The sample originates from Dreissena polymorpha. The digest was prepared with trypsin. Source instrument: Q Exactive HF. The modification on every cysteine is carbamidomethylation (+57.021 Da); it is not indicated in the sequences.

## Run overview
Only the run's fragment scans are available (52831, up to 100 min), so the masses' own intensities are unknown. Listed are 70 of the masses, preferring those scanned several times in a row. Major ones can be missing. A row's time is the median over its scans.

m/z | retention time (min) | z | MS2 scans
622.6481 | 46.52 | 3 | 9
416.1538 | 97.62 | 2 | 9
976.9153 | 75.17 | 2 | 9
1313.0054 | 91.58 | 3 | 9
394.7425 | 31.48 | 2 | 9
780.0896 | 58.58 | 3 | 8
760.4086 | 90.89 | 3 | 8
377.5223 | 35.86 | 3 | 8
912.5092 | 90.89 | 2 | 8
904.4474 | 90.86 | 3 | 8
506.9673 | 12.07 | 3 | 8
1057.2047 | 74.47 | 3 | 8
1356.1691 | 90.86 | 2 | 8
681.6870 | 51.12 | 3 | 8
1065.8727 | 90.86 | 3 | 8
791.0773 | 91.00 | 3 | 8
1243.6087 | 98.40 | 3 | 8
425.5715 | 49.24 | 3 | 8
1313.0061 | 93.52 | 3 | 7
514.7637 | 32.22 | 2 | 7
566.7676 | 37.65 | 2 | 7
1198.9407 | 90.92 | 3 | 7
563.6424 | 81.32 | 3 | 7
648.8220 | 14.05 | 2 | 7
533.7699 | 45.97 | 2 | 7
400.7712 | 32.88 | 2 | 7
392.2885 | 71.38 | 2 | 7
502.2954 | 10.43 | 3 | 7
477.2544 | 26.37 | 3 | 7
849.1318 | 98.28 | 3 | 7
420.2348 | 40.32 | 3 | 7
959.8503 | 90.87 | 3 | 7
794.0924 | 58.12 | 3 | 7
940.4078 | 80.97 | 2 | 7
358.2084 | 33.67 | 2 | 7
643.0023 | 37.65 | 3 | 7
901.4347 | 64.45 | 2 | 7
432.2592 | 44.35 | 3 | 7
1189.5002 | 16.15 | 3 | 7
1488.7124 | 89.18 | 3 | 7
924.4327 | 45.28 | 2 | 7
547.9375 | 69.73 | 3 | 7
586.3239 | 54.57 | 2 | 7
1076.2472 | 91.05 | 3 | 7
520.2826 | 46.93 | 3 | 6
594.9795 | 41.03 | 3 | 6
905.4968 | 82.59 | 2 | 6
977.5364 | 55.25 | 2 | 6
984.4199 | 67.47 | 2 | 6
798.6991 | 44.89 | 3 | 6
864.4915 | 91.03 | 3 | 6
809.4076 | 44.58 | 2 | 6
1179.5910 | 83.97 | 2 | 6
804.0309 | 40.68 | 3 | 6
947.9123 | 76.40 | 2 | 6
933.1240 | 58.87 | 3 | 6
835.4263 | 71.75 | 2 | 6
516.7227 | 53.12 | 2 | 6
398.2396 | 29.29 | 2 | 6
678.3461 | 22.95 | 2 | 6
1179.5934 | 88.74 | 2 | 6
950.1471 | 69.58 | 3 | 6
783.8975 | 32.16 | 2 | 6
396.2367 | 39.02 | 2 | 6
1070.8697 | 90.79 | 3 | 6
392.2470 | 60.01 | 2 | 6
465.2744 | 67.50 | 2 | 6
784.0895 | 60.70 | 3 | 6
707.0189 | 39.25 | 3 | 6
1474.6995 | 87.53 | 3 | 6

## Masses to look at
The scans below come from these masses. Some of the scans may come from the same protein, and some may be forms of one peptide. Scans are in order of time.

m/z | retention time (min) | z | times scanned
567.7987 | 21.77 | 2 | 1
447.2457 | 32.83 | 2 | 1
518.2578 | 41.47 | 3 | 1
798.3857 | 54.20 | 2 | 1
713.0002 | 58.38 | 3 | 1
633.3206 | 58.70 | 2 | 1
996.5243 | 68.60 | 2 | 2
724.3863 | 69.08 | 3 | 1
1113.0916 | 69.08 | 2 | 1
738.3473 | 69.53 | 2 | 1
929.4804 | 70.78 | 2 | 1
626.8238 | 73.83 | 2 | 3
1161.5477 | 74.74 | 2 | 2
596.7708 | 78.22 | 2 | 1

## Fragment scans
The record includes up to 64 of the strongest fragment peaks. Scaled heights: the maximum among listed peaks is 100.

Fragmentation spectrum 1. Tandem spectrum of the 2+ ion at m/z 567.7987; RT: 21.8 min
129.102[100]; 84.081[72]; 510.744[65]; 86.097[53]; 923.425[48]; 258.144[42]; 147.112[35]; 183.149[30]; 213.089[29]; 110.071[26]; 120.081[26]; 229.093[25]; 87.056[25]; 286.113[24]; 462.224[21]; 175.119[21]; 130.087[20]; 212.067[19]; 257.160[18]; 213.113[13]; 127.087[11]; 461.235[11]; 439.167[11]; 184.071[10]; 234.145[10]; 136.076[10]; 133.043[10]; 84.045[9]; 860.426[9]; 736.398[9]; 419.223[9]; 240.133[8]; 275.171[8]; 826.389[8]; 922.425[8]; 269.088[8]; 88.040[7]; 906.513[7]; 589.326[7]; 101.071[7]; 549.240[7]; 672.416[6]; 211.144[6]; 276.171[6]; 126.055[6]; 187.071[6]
What it could be:
1. NNGLFKADQK - 0.99
From: Protein DD3-3 (DPMN_035789, A0A9D4MAC3)
Annotated peaks:
84.045  imm(Q-17)
84.081  imm(K-17)
86.097  imm(L/I)
87.056  a(1)
88.040  imm(D)
101.071  imm(Q)
120.081  imm(F)
129.102  y(1)-18
130.087  y(1)-17
147.112  y(1)
212.067  b(2)-17
229.093  b(2)
257.160  y(2)-18
258.144  y(2)-17
269.088  b(3)-17
275.171  y(2)
286.113  b(3)
461.235  y(4)
589.326  y(5)
736.398  y(6)
860.426  b(8)

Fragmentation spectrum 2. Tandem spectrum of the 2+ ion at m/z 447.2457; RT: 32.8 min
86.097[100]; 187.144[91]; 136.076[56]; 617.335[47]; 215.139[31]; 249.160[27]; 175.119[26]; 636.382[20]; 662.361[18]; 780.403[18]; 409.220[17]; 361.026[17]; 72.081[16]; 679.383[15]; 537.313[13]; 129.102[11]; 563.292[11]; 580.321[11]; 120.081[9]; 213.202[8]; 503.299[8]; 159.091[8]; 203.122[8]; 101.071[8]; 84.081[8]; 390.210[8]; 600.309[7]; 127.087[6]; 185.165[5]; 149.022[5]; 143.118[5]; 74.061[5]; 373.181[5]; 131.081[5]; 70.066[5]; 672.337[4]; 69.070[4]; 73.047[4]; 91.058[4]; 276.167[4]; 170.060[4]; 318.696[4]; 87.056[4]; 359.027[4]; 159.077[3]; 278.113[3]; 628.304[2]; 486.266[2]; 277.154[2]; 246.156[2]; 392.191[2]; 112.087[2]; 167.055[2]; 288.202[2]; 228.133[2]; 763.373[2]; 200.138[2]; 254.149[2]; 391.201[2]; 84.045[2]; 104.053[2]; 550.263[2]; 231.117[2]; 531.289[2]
What it could be:
1. IYNLNTR - 0.99
From: Protein DD3-3 (DPMN_035789, A0A9D4MAC3)
Annotated peaks:
74.061  imm(T)
86.097  imm(L/I)
87.056  imm(N)
112.087  imm(R-17)
136.076  imm(Y)
175.119  y(1)
200.138  int. NL-28
228.133  int. NL
249.160  a(2)
276.167  y(2)
277.154  b(2)
278.113  int. YN
373.181  b(3)-18
390.210  y(3)
391.201  b(3)
486.266  b(4)-18
503.299  y(4)
600.309  b(5)-18
617.335  y(5)
763.373  y(6)-17
780.403  y(6)

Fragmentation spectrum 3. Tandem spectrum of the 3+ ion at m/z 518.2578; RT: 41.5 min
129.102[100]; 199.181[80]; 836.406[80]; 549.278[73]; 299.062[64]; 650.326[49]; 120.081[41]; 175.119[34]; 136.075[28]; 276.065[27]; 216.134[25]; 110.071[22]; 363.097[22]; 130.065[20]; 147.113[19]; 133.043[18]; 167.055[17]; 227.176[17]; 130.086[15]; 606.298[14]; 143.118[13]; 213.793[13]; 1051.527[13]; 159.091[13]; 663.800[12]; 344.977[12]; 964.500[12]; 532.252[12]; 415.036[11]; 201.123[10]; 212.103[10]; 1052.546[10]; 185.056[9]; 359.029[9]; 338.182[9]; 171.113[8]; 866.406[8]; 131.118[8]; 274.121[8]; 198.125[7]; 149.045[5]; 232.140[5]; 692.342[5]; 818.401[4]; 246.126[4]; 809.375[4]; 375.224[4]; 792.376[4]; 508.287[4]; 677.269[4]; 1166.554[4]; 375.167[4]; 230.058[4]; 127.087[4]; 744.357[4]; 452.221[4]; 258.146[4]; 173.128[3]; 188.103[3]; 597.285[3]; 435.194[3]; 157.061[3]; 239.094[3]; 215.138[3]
What it could be:
1. IICDSKWTPNYR - 0.99
From: SUEL-type lectin domain-containing protein (DPMN_111319, A0A9D4QNP7)
Annotated peaks:
133.043  imm(C(cam))
136.075  imm(Y)
159.091  imm(W)
175.119  y(1)
198.125  int. SK-18
199.181  a(2)
212.103  int. PN
216.134  int. SK
227.176  b(2)
246.126  int. IC-28
274.121  int. IC
276.065  int. CD
338.182  y(2)
363.097  int. CDS
375.167  int. PNY
435.194  y(3)-17
452.221  y(3)
532.252  y(4)-17
549.278  y(4)
650.326  y(5)
663.800  y(10)^2
818.401  y(6)-18
836.406  y(6)
964.500  y(7)
1051.527  y(8)
1166.554  y(9)

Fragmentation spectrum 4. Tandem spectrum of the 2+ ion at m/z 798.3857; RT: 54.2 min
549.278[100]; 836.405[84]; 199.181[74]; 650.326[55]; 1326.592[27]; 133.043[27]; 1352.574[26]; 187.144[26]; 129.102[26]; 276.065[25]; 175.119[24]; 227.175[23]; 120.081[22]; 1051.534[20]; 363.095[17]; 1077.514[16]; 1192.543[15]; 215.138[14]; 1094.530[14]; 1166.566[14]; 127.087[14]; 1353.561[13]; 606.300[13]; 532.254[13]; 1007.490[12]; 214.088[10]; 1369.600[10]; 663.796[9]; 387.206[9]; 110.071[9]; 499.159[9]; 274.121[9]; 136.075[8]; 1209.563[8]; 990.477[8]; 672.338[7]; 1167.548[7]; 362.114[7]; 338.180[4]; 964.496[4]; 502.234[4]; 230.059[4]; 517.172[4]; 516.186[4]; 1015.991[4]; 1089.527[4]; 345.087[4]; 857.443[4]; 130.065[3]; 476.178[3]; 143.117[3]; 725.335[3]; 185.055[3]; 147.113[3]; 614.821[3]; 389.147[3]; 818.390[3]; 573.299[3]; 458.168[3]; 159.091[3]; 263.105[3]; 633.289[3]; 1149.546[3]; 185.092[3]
Compared with scan 3, this peptide measures about 43.01 Da heavier. Recurring here: that scan's b(2), y(1), y(2), y(4), y(5) and y(6). Moved by the same mass: that scan's y(8) to 1094.530, y(9) to 1209.563.
What it could be:
1. IICDSK[+43.0058]WTPNYR - 0.90
From: SUEL-type lectin domain-containing protein (DPMN_111319, A0A9D4QNP7)
Annotated peaks:
133.043  imm(C(cam))
136.075  imm(Y)
159.091  imm(W)
175.119  y(1)
199.181  a(2)
227.175  b(2)
274.121  int. IC
276.065  int. CD
338.180  y(2)
345.087  int. CDS-18
363.095  int. CDS
387.206  b(3)
389.147  int. ICD
476.178  int. ICDS
502.234  b(4)
532.254  y(4)-17
549.278  y(4)
650.326  y(5)
818.390  y(6)-18
836.405  y(6)
990.477  y(7)-17
1077.514  y(8)-17
1094.530  y(8)
1192.543  y(9)-17
1209.563  y(9)
1352.574  y(10)-17
1369.600  y(10)

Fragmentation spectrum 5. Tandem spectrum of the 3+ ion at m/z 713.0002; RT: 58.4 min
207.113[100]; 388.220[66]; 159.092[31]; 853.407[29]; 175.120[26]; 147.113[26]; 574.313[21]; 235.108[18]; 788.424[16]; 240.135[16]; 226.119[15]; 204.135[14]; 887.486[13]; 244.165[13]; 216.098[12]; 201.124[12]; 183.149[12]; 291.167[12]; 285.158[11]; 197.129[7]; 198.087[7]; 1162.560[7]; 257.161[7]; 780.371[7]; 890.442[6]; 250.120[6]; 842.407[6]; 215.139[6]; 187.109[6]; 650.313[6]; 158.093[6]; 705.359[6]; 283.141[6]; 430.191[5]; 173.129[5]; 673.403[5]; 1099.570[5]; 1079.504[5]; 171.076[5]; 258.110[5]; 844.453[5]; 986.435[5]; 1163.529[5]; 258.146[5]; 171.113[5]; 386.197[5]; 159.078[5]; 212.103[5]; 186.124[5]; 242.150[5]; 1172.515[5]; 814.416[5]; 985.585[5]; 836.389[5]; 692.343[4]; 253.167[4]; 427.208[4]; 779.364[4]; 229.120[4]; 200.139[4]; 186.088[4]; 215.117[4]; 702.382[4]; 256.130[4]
What it could be:
1. SFNTQPYHSCVELWPSGK - 0.90
From: Protein DD3-3 (DPMN_035789, A0A9D4MAC3)
Annotated peaks:
147.113  y(1)
159.092  imm(W)
186.124  y(2)-18
187.109  y(2)-17
198.087  int. NT-18
201.124  int. VE-28
204.135  y(2)
207.113  a(2)
216.098  int. NT
226.119  int. QP
229.120  int. VE
235.108  b(2)
291.167  y(3)
388.220  y(4)
650.313  y(11)^2
780.371  y(13)^2
1162.560  y(10)

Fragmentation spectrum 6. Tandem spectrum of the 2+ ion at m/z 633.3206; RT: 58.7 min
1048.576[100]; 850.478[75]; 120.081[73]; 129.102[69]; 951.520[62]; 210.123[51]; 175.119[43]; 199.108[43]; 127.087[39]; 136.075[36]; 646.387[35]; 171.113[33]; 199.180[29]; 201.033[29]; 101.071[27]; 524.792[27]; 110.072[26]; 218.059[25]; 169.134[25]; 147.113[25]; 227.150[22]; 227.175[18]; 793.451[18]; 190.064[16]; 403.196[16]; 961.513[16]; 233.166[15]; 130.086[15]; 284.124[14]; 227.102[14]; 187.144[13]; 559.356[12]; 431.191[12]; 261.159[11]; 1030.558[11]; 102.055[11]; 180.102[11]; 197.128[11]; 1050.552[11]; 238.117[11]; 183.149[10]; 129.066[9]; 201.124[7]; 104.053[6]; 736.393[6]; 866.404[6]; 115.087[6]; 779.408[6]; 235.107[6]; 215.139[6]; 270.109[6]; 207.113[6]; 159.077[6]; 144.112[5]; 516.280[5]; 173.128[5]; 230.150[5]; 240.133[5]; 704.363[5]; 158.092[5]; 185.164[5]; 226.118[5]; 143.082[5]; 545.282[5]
What it could be:
1. GCPTGFSSLIAR - 0.99
From: PPM-type phosphatase domain-containing protein (DPMN_001381, A0A9D4MJ81)
Annotated peaks:
120.081  imm(F)
158.092  y(1)-17
175.119  y(1)
190.064  a(2)
218.059  b(2)
403.196  int. PTGF
516.280  y(10)-17^2
524.792  y(10)^2
559.356  y(5)
646.387  y(6)
793.451  y(7)
850.478  y(8)
951.520  y(9)
1030.558  y(10)-18
1048.576  y(10)

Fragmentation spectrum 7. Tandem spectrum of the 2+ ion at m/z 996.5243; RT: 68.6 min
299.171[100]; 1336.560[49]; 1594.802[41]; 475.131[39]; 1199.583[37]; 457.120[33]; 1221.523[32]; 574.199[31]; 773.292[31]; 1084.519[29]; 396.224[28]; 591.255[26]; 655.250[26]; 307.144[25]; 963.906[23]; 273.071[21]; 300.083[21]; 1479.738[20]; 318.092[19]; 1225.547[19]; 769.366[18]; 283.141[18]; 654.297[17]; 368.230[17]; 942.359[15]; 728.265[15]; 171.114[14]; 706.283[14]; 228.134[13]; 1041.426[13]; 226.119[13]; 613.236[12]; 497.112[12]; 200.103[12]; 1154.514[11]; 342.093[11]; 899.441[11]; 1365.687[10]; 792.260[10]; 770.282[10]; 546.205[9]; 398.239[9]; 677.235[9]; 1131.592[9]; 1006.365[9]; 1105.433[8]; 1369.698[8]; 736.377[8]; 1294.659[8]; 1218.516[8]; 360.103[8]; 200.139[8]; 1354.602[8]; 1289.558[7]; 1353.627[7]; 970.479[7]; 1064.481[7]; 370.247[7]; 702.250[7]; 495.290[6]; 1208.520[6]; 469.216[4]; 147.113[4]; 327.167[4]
What it could be:
1. VAQVPQGLPLGYPAHYANP - 0.90
From: Uncharacterized protein (DPMN_176884, A0A9D4EB22)
Annotated peaks:
171.114  b(2)
283.141  y(3)-18
299.171  b(3)
370.247  a(4)
396.224  int. AQVP
398.239  b(4)
469.216  int. YPAH
495.290  b(5)
654.297  int. PAHYAN
769.366  y(7)
1199.583  y(11)
1369.698  y(13)
1594.802  y(15)

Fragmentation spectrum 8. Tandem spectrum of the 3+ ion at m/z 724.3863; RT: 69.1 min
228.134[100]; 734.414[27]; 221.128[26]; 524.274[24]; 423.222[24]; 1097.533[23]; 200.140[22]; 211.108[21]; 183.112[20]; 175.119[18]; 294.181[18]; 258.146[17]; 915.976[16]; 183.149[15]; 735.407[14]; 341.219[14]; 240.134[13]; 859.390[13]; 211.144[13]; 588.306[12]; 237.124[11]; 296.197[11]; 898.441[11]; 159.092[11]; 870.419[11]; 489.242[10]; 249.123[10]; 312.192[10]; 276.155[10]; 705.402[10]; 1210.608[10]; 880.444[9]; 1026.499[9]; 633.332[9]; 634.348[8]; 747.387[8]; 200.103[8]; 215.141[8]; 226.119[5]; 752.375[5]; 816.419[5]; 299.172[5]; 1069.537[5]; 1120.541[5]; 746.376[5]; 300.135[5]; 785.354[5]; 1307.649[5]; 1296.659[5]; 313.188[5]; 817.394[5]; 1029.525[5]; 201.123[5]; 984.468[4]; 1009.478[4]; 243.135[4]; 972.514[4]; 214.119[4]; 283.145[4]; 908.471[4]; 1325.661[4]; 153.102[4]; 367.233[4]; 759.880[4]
What it could be:
1. INIAQIGDRNDNLPLTFEK - 0.99
From: Protein DD3-3 (DPMN_035789, A0A9D4MAC3)
Annotated peaks:
183.149  int. LP-28
200.103  int. AQ
200.140  a(2)
211.108  b(2)-17
211.144  int. LP
221.128  int. TF-28
228.134  b(2)
249.123  int. TF
258.146  y(2)-18
276.155  y(2)
294.181  int. PLT-18
299.172  int. NIA
312.192  int. PLT
313.188  int. IAQ
341.219  b(3)
423.222  y(3)
524.274  y(4)
588.306  int. PLTFE
734.414  y(6)
759.880  y(13)^2
816.419  y(14)^2
880.444  y(15)^2
915.976  y(16)^2
972.514  y(17)^2
1029.525  y(18)^2
1210.608  b(11)
1307.649  b(12)-17

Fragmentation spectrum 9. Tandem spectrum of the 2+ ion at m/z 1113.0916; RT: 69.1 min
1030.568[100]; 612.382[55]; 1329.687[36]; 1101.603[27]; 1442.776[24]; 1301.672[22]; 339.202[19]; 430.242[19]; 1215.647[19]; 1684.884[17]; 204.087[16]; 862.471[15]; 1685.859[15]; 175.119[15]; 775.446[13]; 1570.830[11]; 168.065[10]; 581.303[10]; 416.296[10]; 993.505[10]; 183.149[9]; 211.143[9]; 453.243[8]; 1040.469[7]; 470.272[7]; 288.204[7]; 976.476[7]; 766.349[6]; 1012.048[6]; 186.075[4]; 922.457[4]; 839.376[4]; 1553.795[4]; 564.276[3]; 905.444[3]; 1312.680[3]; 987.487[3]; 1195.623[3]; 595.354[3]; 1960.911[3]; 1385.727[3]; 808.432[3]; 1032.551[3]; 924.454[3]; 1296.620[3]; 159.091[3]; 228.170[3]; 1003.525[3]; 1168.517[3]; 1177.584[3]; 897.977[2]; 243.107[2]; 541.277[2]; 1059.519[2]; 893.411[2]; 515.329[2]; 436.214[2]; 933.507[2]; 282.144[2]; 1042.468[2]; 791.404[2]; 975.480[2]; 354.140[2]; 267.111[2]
What it could be:
1. TTPLQNQLNNAPASYPGGLLR - 0.99
From: Protein DD3-3 (DPMN_035789, A0A9D4MAC3)
Annotated peaks:
175.119  y(1)
183.149  int. PL-28
211.143  int. PL
243.107  int. QN
282.144  b(3)-18
288.204  y(2)
339.202  int. PLQ
453.243  int. PLQN
515.329  y(5)
581.303  int. PLQNQ
595.354  y(6)-17
612.382  y(6)
775.446  y(7)
862.471  y(8)
933.507  y(9)
993.505  b(9)-17
1003.525  y(19)-17^2
1012.048  y(19)^2
1030.568  y(10)
1101.603  y(11)
1177.584  b(11)-18
1215.647  y(12)
1329.687  y(13)
1442.776  y(14)
1553.795  y(15)-17
1570.830  y(15)
1684.884  y(16)

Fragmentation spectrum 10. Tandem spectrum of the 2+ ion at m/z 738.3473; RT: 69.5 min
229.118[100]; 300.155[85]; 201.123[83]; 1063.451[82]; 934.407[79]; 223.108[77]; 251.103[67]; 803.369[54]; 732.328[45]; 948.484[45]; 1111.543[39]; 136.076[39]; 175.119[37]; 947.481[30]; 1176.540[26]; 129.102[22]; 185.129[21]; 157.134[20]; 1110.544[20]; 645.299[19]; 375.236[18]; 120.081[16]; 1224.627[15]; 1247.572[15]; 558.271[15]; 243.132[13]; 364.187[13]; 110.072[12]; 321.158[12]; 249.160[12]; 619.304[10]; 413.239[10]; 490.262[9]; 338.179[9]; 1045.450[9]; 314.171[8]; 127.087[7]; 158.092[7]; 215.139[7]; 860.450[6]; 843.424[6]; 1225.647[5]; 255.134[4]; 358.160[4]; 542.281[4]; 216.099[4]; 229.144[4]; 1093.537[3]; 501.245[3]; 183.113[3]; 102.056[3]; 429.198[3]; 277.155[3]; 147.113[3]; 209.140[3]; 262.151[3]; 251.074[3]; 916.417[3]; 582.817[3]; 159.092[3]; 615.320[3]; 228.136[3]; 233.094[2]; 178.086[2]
What it could be:
1. DLALEMASSGYYR - 0.99
From: Protein DD3-3 (DPMN_035789, A0A9D4MAC3)
Annotated peaks:
102.056  imm(E)
136.076  imm(Y)
157.134  int. LA-28
158.092  y(1)-17
175.119  y(1)
185.129  int. LA
201.123  a(2)
215.139  int. LE-28
229.118  b(2)
243.132  int. LE
300.155  b(3)
314.171  int. ALE
321.158  y(2)-17
338.179  y(2)
413.239  b(4)
501.245  y(3)
542.281  b(5)
558.271  y(4)
645.299  y(5)
732.328  y(6)
803.369  y(7)
934.407  y(8)
1045.450  y(9)-18
1063.451  y(9)
1176.540  y(10)
1247.572  y(11)

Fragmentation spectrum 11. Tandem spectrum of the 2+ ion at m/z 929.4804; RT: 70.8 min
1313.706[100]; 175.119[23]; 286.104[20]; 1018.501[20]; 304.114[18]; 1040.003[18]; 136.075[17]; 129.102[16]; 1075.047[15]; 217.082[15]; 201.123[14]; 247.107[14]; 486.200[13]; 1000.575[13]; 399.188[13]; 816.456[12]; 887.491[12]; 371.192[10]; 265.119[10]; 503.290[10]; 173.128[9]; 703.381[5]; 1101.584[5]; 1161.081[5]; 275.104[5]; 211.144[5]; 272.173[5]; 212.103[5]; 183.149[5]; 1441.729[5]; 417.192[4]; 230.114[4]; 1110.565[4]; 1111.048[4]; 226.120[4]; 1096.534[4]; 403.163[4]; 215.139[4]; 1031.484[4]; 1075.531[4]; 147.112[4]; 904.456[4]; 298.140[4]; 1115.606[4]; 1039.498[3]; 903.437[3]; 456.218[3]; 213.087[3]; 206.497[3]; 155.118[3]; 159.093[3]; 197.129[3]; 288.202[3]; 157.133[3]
What it could be:
1. TDSLQPTDLALAESIQR - 0.99
From: Uncharacterized protein (DPMN_009097, A0A9D4MWF2)
Annotated peaks:
173.128  int. SL-28
175.119  y(1)
201.123  int. SL
217.082  b(2)
226.120  int. QP
286.104  b(3)-18
304.114  b(3)
399.188  b(4)-18
417.192  b(4)
503.290  y(4)
703.381  y(6)
816.456  y(7)
887.491  y(8)
1000.575  y(9)
1115.606  y(10)
1313.706  y(12)

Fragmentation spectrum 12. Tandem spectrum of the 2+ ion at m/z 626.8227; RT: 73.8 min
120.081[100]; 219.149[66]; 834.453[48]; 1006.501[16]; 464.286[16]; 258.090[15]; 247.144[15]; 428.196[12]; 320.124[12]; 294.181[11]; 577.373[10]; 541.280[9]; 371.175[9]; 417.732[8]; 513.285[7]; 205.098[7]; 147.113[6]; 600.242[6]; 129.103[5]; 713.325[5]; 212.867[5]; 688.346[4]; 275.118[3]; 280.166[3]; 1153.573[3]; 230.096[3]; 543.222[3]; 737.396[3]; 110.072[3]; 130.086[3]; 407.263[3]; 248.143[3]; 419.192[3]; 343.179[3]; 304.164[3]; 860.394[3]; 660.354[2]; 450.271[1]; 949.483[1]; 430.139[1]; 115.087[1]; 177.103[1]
What it could be:
1. VFGDPCIGIFK - 0.99
From: SUEL-type lectin domain-containing protein (DPMN_111319, A0A9D4QNP7)
Annotated peaks:
120.081  imm(F)
129.103  y(1)-18
130.086  y(1)-17
147.113  y(1)
177.103  int. FG-28
205.098  int. FG
219.149  a(2)
230.096  int. PC-28
247.144  b(2)
258.090  int. PC
294.181  y(2)
304.164  b(3)
320.124  int. FGD
371.175  int. PCI
407.263  y(3)
417.732  y(7)^2
419.192  b(4)
428.196  int. PCIG
430.139  int. GDPC
464.286  y(4)
541.280  int. PCIGI
577.373  y(5)
688.346  int. PCIGIF
737.396  y(6)
834.453  y(7)
949.483  y(8)
1006.501  y(9)
1153.573  y(10)

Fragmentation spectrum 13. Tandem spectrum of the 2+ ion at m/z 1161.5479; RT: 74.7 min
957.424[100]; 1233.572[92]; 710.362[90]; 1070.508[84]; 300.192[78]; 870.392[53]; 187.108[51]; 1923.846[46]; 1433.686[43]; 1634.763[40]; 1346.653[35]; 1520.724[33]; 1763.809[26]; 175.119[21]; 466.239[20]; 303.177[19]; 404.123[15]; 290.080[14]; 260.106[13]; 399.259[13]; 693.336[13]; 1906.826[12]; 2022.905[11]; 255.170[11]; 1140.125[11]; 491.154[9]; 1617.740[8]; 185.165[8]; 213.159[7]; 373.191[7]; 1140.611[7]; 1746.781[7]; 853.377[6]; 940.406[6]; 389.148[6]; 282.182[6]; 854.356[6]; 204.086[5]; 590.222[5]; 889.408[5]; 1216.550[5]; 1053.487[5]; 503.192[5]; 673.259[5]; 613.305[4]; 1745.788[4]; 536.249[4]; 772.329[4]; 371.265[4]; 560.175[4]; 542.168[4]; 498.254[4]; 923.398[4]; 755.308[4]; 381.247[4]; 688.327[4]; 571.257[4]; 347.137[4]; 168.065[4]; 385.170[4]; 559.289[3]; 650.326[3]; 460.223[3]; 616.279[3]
What it could be:
1. SVIVCENSSLYLSCPFYQR - 0.99
From: SUEL-type lectin domain-containing protein (DPMN_111319, A0A9D4QNP7)
Annotated peaks:
175.119  y(1)
185.165  int. VI-28
187.108  b(2)
213.159  int. VI
260.106  int. VC
282.182  b(3)-18
290.080  int. CE
300.192  b(3)
303.177  y(2)
371.265  a(4)
373.191  int. IVC
381.247  b(4)-18
389.148  int. VCE
399.259  b(4)
404.123  int. CEN
466.239  y(3)
491.154  int. CENS
503.192  int. VCEN
536.249  int. PFYQ
559.289  b(5)
613.305  y(4)
688.327  b(6)
693.336  y(5)-17
710.362  y(5)
870.392  y(6)
889.408  b(8)
940.406  y(7)-17
957.424  y(7)
1053.487  y(8)-17
1070.508  y(8)
1216.550  y(9)-17
1233.572  y(9)
1346.653  y(10)
1433.686  y(11)
1520.724  y(12)
1617.740  y(13)-17
1634.763  y(13)
1745.788  y(14)-18
1746.781  y(14)-17
1763.809  y(14)
1923.846  y(15)
2022.905  y(16)

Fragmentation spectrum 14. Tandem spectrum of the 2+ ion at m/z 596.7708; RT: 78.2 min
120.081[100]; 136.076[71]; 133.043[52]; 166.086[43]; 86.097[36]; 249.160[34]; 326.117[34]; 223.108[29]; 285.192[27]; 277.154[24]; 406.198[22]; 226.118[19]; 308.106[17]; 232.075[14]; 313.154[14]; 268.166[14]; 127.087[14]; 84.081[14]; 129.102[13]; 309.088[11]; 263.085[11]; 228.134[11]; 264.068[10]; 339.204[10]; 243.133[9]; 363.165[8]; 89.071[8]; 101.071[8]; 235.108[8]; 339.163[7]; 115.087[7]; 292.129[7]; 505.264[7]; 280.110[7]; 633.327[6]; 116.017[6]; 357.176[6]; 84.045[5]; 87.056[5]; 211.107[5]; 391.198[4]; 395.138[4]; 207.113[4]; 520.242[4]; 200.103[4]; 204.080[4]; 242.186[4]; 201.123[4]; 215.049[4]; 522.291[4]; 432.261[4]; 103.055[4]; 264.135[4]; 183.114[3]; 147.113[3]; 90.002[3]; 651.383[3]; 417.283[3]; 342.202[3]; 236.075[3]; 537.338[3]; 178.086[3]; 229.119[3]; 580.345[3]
What it could be:
1. YLEVQYACF - 0.99
From: SUEL-type lectin domain-containing protein (DPMN_111319, A0A9D4QNP7)
Annotated peaks:
84.045  imm(E-18)
86.097  imm(L/I)
101.071  imm(Q)
120.081  imm(F)
133.043  imm(C(cam))
136.076  imm(Y)
166.086  y(1)
201.123  int. EV-28
204.080  int. AC-28
207.113  int. YA-28
211.107  int. EV-18
228.134  int. VQ
229.119  int. EV
232.075  int. AC
235.108  int. YA
243.133  int. LE
249.160  a(2)
264.135  int. QY-28
277.154  b(2)
292.129  int. QY
308.106  y(2)-18
326.117  y(2)
339.163  int. EVQ-18
342.202  int. LEV
357.176  int. EVQ
363.165  int. QYA
391.198  int. VQY
395.138  int. YAC
406.198  b(3)
505.264  b(4)
520.242  int. EVQY
633.327  b(5)

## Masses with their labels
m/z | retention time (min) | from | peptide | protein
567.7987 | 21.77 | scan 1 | NNGLFKADQK | Protein DD3-3 (A0A9D4MAC3)
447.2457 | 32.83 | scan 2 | IYNLNTR | Protein DD3-3 (A0A9D4MAC3)
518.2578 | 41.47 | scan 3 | IICDSKWTPNYR | SUEL-type lectin domain-containing protein (A0A9D4QNP7)
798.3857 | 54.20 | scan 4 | IICDSK[+43.0058]WTPNYR | SUEL-type lectin domain-containing protein (A0A9D4QNP7)
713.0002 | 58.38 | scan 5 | SFNTQPYHSCVELWPSGK | Protein DD3-3 (A0A9D4MAC3)
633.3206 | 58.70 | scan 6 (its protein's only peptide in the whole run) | GCPTGFSSLIAR | PPM-type phosphatase domain-containing protein (A0A9D4MJ81) (rests on one peptide)
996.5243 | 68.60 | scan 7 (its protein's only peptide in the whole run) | VAQVPQGLPLGYPAHYANP | Uncharacterized protein (A0A9D4EB22) (rests on one peptide)
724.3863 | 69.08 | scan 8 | INIAQIGDRNDNLPLTFEK | Protein DD3-3 (A0A9D4MAC3)
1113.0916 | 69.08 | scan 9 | TTPLQNQLNNAPASYPGGLLR | Protein DD3-3 (A0A9D4MAC3)
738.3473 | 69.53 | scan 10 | DLALEMASSGYYR | Protein DD3-3 (A0A9D4MAC3)
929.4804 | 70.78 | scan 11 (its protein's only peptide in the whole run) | TDSLQPTDLALAESIQR | Uncharacterized protein (A0A9D4MWF2) (rests on one peptide)
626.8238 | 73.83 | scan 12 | VFGDPCIGIFK | SUEL-type lectin domain-containing protein (A0A9D4QNP7)
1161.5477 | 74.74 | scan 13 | SVIVCENSSLYLSCPFYQR | SUEL-type lectin domain-containing protein (A0A9D4QNP7)
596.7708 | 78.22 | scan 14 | YLEVQYACF | SUEL-type lectin domain-containing protein (A0A9D4QNP7)

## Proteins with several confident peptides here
- Scans 1, 2, 5, 8, 9 and 10: 6 peptides of Protein DD3-3 (DPMN_035789, A0A9D4MAC3). These scans cover residues 285-294, 356-373, 565-571, 635-653, 676-688 and 709-729 of its 757 residues.
- Scans 3, 4, 12, 13 and 14: 4 peptides of SUEL-type lectin domain-containing protein (DPMN_111319, A0A9D4QNP7). These scans cover residues 22-40, 55-66 and 96-115 of its 115 residues.